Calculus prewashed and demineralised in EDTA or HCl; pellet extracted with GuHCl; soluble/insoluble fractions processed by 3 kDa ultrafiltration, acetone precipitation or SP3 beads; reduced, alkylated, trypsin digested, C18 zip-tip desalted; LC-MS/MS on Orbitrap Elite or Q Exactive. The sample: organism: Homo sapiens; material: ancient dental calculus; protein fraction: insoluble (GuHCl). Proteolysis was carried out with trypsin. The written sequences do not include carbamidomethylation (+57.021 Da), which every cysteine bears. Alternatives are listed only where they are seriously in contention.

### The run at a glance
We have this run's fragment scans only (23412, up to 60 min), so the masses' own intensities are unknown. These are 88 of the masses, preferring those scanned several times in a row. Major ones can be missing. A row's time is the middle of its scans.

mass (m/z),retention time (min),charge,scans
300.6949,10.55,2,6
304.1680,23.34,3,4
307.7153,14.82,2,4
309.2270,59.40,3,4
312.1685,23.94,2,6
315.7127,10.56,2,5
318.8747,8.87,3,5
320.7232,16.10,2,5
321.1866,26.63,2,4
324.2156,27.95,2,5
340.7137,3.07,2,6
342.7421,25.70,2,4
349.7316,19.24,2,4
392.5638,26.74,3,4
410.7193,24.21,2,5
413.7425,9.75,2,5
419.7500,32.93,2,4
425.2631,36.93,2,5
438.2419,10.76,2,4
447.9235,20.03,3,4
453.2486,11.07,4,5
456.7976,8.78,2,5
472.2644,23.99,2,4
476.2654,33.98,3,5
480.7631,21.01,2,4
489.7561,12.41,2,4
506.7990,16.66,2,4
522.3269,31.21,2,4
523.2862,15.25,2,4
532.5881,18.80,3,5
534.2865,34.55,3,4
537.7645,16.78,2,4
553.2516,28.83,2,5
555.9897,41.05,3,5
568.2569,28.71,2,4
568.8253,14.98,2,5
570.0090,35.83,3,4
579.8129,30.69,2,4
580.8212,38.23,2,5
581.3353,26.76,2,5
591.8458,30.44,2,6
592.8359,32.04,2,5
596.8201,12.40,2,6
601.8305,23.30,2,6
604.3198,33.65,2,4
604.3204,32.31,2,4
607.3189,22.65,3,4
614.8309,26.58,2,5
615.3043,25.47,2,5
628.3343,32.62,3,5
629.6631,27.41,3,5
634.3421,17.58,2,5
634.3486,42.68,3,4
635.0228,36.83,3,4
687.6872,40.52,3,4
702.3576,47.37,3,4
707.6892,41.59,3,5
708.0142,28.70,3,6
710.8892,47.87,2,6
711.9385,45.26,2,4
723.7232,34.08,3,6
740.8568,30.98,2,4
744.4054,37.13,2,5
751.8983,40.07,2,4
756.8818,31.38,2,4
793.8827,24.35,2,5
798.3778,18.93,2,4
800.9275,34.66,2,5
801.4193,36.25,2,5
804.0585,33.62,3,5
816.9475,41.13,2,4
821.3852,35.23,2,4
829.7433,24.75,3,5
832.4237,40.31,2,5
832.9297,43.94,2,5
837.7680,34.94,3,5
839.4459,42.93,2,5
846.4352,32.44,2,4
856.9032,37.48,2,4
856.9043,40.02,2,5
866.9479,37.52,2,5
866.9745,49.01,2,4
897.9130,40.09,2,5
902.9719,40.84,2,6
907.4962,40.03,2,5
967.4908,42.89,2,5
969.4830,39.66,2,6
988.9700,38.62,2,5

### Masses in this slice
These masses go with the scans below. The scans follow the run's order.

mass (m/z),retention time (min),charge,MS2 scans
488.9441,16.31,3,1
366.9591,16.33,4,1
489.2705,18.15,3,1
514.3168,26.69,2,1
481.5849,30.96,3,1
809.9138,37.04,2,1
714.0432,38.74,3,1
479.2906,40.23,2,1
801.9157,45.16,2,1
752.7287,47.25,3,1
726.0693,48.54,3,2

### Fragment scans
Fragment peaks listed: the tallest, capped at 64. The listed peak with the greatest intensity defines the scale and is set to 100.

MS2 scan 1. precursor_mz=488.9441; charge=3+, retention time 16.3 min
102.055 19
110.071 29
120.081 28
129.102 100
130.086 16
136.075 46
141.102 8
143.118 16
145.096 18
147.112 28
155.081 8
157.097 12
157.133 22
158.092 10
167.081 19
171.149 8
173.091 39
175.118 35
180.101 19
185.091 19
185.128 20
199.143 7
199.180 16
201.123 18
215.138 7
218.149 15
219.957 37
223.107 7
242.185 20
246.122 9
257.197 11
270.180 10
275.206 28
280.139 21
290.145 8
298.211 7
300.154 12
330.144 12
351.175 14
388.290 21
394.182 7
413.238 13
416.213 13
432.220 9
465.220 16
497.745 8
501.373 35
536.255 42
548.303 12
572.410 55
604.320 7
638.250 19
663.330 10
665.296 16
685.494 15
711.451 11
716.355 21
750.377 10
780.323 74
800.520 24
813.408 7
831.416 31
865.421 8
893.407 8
Ions assigned: imm. E (102.055); imm. H (110.071); y1-H2O (129.102); y1-NH3 (130.086); y1 (147.112); y2-H2O (257.197); y2 (275.206); b3 (280.139); internal LAL (298.211); internal DLA (300.154); b4 (351.175); y3 (388.290); internal AHAN (394.182); internal DLAL (413.238); b5 (465.220); y4 (501.373); b6 (536.255); y5 (572.410); b7 (665.296); y6 (685.494); b8 (780.323); y7 (800.520); b9 (893.407)
Best hit: AAHANAEDLALIKK, probability 99%

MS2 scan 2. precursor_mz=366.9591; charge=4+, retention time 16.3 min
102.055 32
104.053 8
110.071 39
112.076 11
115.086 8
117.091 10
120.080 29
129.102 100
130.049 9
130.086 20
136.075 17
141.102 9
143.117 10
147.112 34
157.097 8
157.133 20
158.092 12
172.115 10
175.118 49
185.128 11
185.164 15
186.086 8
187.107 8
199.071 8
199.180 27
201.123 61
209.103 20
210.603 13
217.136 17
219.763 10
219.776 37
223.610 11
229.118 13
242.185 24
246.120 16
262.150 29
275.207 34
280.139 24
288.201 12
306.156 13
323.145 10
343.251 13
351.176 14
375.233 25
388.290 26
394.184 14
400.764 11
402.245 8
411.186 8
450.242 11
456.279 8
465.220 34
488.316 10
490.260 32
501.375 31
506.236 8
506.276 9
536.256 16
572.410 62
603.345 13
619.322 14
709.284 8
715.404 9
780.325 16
Same neutral mass as scan 1, at another charge and at about the same time. Recurring here: scan 1's b5, b6, b8, y1, y2, y3, y4 and y5.
Ions assigned: imm. E (102.055); imm. H (110.071); a2 (115.086); y1-H2O (129.102); y1-NH3 (130.086); y1 (147.112); y2 (275.207); b3 (280.139); internal HAN (323.145); y6++ (343.251); b4 (351.176); y3 (388.290); internal AHAN (394.184); y7++ (400.764); y8-H2O++ (456.279); b5 (465.220); y4 (501.375); b6 (536.256); y5 (572.410); b8 (780.325)
Best hit: AAHANAEDLALIKK, probability 99%

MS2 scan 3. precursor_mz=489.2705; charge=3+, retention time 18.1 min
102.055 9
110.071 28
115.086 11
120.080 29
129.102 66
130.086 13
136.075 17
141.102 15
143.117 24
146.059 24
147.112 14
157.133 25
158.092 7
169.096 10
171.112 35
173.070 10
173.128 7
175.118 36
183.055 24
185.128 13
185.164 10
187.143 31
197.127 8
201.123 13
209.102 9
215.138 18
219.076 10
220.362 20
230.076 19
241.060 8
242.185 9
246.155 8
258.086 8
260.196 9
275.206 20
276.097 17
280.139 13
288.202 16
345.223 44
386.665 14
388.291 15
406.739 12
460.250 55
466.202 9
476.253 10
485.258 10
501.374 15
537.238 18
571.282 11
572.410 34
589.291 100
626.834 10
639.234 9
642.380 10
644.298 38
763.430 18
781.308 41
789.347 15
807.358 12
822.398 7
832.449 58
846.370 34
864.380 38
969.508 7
Relative to scan 1, the neutral mass is about 0.98 Da heavier. The peaks in common include that scan's b3, y1, y2, y3, y4 and y5. Moved by the same mass: that scan's b5 to 466.202, b6 to 537.238, b8 to 781.308.
Ions assigned: imm. E (102.055); imm. H (110.071); a2 (115.086); y1-H2O (129.102); y1-NH3 (130.086); y1 (147.112); y2 (275.206); b3 (280.139); y3 (388.291); b5 (466.202); y4 (501.374); b6 (537.238); y5 (572.410); b8 (781.308)
Best hit: AAHAN(deam)AEDLALIKK, probability 98%

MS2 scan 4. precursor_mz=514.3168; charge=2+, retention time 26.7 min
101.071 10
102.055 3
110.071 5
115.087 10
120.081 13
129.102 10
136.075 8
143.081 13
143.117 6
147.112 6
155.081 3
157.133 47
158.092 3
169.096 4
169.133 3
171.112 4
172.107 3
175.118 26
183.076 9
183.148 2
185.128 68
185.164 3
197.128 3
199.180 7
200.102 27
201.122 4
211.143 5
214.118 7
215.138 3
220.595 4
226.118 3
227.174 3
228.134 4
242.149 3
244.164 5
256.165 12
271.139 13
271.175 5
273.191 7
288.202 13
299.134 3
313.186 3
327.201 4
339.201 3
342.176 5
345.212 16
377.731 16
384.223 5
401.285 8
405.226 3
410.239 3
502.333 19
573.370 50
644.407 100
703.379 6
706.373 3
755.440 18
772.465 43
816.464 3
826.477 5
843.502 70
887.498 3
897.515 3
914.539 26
Ions assigned: imm. Q (101.071); a2 (157.133); y1-NH3 (158.092); internal AQ-CO (172.107); y1 (175.118); b2 (185.128); internal TL-H2O (197.128); internal LL-CO (199.180); internal AQ (200.102); internal TL (215.138); internal LL (227.174); b3 (256.165); internal AAQ (271.139); y2-NH3 (271.175); y2 (288.202); internal AAQA (342.176); y7-H2O++ (377.731); b4 (384.223); y3 (401.285); y4 (502.333); y5 (573.370); y6 (644.407); y7-NH3 (755.440); y7 (772.465); y8-NH3 (826.477); y8 (843.502); y9-NH3 (897.515); y9 (914.539)
Best hit: LAAQAATLLR, probability 99%
Likely also present: AAALNMIPTK/2 at m/z 515.29, with b2 (143.081); y1 (147.112); b3 (214.118); b4 (327.201); y3 (345.212); y6 (703.379); y7 (816.464); y8 (887.498)

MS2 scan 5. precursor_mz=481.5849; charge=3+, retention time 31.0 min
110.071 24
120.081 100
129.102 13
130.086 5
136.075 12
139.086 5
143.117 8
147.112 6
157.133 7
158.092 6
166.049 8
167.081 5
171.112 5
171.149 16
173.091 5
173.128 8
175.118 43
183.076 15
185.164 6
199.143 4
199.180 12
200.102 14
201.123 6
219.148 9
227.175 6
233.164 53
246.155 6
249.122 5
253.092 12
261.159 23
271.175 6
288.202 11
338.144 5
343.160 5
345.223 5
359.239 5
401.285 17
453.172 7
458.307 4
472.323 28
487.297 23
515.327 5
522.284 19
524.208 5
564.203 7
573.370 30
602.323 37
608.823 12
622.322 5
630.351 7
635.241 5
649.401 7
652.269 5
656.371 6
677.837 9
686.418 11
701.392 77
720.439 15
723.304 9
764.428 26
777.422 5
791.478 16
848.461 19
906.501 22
Ions assigned: imm. H (110.071); imm. F (120.081); y1-NH3 (158.092); internal TA (173.091); y1 (175.118); b2-NH3 (183.076); internal IL-CO (199.180); b2 (200.102); internal IL (227.175); internal FT (249.122); internal HD (253.092); y2-NH3 (271.175); y2 (288.202); internal AEH (338.144); y3 (401.285); internal AEHD (453.172); y4 (472.323); y9++ (522.284); y5 (573.370); y11++ (622.322); b6-NH3 (635.241); b6 (652.269); y12-NH3++ (677.837); y6 (720.439); b7 (723.304); y7 (791.478); y8 (906.501)
Best hit: AQAEHDAFTAILR, probability 99%

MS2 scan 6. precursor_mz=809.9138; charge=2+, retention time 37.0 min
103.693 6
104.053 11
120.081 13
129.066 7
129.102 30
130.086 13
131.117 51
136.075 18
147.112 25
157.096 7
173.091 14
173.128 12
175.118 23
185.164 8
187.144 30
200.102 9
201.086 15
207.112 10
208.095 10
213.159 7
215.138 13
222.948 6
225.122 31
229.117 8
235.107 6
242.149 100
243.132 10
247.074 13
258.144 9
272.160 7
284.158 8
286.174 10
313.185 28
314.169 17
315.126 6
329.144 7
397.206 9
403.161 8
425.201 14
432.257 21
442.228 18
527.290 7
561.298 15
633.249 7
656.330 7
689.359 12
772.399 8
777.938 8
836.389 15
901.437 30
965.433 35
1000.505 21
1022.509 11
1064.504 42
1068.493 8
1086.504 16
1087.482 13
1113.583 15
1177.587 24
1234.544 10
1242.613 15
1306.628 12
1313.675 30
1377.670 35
Ions assigned: imm. M (104.053); y1-H2O (129.102); y1-NH3 (130.086); y1 (147.112); internal LV-CO (185.164); internal QA (200.102); internal AE (201.086); internal LV (213.159); internal EL-CO (215.138); b2-NH3 (225.122); internal VE (229.117); b2 (242.149); internal EL (243.132); b3 (313.185); internal AEL (314.169); internal QAE (329.144); b4-NH3 (425.201); y3 (432.257); b4 (442.228); y4 (561.298); y5 (689.359); y6-CH4SO (772.399); y6 (836.389); y7-CH4SO (901.437); y7 (965.433); y8-CH4SO (1000.505); y8 (1064.504); y9-CH4SO (1113.583); y9 (1177.587); y10 (1306.628); y11-CH4SO (1313.675); y11 (1377.670)
Best hit: LQAELVEM(ox)QEWVK, probability 99%
Likely also present: TALVFGQMDEPPGTR/2 at m/z 809.90, with b2 (173.091); y1 (175.118); b3 (286.174); y5 (527.290); y6 (656.330); y10 (1087.482); y11 (1234.544)

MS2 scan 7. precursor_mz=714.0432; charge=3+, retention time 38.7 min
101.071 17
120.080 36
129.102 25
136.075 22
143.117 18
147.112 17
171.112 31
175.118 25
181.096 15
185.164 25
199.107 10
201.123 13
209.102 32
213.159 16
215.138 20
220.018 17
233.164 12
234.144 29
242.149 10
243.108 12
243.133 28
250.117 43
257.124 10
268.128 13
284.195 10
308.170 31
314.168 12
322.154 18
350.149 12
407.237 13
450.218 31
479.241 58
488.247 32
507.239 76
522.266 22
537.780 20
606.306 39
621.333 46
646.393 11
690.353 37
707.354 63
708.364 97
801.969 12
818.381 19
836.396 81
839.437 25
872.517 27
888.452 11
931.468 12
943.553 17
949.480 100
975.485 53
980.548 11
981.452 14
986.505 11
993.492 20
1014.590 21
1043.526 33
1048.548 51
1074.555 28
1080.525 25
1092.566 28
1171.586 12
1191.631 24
Ions assigned: y1-H2O (129.102); y1 (147.112); internal PT-CO (171.112); internal PT-H2O (181.096); internal VI-CO (185.164); internal PT (199.107); internal TV (201.123); b2 (209.102); internal VI (213.159); internal IE-CO (215.138); y2 (234.144); internal IE (243.133); b3 (308.170); internal VVD (314.168); b4 (407.237); y4 (450.218); b10-H2O++ (488.247); y5 (507.239); b5 (522.266); b11-H2O++ (537.780); y6 (606.306); b6 (621.333); b7-H2O (690.353); y7 (707.354); b7 (708.364); y8-H2O (818.381); y8 (836.396); b9-H2O (888.452); y9-H2O (931.468); y9 (949.480); b10-H2O (975.485); b10 (993.492); y10 (1048.548); b11-H2O (1074.555); b11 (1092.566); b12 (1191.631)
Best hit: AHVVDVSPTSVVIETVGSESK, probability 99%

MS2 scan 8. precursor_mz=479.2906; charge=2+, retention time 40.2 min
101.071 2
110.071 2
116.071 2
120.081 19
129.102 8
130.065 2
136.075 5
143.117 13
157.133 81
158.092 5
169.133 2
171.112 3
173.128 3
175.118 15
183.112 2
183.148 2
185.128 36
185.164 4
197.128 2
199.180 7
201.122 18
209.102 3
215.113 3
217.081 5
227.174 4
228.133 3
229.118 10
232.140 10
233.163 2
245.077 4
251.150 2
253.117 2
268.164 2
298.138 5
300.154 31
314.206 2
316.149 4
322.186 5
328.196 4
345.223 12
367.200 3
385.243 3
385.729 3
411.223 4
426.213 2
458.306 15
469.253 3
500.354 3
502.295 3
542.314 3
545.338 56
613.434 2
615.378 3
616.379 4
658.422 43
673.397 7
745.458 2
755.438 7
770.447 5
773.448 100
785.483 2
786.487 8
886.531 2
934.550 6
Ions assigned: internal IG-CO (143.117); a2 (157.133); y1-NH3 (158.092); internal IG (171.112); internal LS-CO (173.128); y1 (175.118); internal LS-H2O (183.112); b2 (185.128); internal LI-CO (199.180); internal LS (201.122); y2-NH3 (215.113); internal LI (227.174); internal LD (229.118); y2 (232.140); internal DLS-H2O (298.138); b3 (300.154); internal LSL (314.206); internal DLS (316.149); y3-NH3 (328.196); y3 (345.223); y4 (458.306); y5 (545.338); y6 (658.422); y7-H2O (755.438); y7 (773.448); y8 (886.531)
Best hit: ALDLSLIGR, probability 99%

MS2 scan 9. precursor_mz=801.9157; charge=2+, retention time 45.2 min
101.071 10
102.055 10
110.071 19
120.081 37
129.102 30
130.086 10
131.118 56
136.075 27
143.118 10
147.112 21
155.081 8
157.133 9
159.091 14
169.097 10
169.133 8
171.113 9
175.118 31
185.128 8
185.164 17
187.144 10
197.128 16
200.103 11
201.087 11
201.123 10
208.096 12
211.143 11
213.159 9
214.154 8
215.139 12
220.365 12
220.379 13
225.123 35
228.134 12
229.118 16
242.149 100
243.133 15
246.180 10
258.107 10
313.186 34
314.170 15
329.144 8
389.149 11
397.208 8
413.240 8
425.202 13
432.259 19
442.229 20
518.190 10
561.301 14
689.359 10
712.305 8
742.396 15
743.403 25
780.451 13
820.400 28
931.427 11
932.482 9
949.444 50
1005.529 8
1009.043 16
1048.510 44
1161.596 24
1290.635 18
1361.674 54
Relative to scan 6, the neutral mass is about 16.00 Da lighter. Shared peaks include that scan's b2, b3, b4, y1, y3, y4 and y5. Shifted by that mass: scan 6's y6 to 820.400, y7 to 949.444, y8 to 1048.510, y9 to 1161.596, y10 to 1290.635.
Ions assigned: imm. Q (101.071); imm. E (102.055); y1-H2O (129.102); y1-NH3 (130.086); y1 (147.112); imm. W (159.091); internal LV-CO (185.164); internal QA (200.103); internal AE (201.087); internal VE-CO (201.123); internal LV (213.159); a2 (214.154); internal EL-CO (215.139); b2-NH3 (225.123); internal VE (229.118); b2 (242.149); internal EL (243.133); y2 (246.180); internal QE (258.107); b3 (313.186); internal AEL (314.170); internal QAE (329.144); internal EMQ (389.149); internal AELV (413.240); b4-NH3 (425.202); y3 (432.259); b4 (442.229); internal EMQE (518.190); y4 (561.301); y5 (689.359); y6 (820.400); y7-H2O (931.427); y7 (949.444); y8 (1048.510); y9 (1161.596); y10 (1290.635); y11 (1361.674)
Best hit: LQAELVEMQEWVK, probability 99%

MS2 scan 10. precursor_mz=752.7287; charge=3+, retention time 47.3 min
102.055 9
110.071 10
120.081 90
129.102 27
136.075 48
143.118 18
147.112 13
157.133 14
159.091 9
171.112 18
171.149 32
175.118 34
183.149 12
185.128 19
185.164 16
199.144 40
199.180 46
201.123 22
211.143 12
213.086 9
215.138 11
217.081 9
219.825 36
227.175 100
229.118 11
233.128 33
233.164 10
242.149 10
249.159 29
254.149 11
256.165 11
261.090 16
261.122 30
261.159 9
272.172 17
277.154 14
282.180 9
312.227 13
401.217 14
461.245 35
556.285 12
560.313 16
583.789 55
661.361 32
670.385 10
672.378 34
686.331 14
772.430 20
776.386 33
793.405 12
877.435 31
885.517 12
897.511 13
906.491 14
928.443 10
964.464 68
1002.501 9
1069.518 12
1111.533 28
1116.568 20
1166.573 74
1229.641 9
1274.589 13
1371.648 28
Ions assigned: imm. F (120.081); imm. Y (136.075); a2 (171.149); y1 (175.118); b2 (199.144); internal AGL (242.149); b3 (312.227); y4 (461.245); y5 (560.313); y6 (661.361); y12++ (686.331); b9 (772.430); y7 (776.386); y8 (877.435); b10 (885.517); y9 (964.464); y10 (1111.533); y11 (1274.589); y12 (1371.648)
Best hit: VVIFGAGAGLPYFSTDTVSAQR, probability 99%

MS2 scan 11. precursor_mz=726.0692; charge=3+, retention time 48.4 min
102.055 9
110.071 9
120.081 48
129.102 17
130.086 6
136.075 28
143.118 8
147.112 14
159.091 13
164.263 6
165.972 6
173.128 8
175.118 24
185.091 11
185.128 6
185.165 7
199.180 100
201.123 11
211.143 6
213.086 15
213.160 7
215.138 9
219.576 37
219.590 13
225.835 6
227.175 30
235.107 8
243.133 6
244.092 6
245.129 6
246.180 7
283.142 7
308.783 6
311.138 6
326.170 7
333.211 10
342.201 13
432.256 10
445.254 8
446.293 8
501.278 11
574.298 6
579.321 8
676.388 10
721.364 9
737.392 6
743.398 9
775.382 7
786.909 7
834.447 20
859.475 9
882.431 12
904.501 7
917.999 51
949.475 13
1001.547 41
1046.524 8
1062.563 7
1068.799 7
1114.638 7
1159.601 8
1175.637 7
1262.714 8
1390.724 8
Ions assigned: imm. E (102.055); imm. H (110.071); imm. F (120.081); y1-H2O (129.102); y1-NH3 (130.086); y1 (147.112); internal LS-CO (173.128); internal DP-CO (185.091); a2 (199.180); internal LS (201.123); internal PL (211.143); internal DP (213.086); y4-NH3++ (215.138); b2 (227.175); internal EL (243.133); y2 (246.180); internal IDP (326.170); y3 (333.211); b3 (342.201); internal PPLH (445.254); y4 (446.293); y9++ (501.278); internal PPLHE (574.298); b10-H2O++ (579.321); y6 (676.388); internal PPLHEF (721.364); internal PLHEFL (737.392); y8 (904.501); y16++ (917.999); y9 (1001.547); b9 (1062.563); y10 (1114.638); b10 (1175.637); y12 (1390.724)
Best hit: LIDPPLHEFLPDLTELSVK, probability 99%

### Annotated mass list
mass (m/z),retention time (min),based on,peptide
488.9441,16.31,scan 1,AAHANAEDLALIKK
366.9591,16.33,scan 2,AAHANAEDLALIKK
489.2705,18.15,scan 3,AAHAN(deam)AEDLALIKK
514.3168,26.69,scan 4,LAAQAATLLR
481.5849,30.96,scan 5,AQAEHDAFTAILR
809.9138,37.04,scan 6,LQAELVEM(ox)QEWVK
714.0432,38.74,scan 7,AHVVDVSPTSVVIETVGSESK
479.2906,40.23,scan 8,ALDLSLIGR
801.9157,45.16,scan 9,LQAELVEMQEWVK
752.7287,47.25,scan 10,VVIFGAGAGLPYFSTDTVSAQR
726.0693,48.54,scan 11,LIDPPLHEFLPDLTELSVK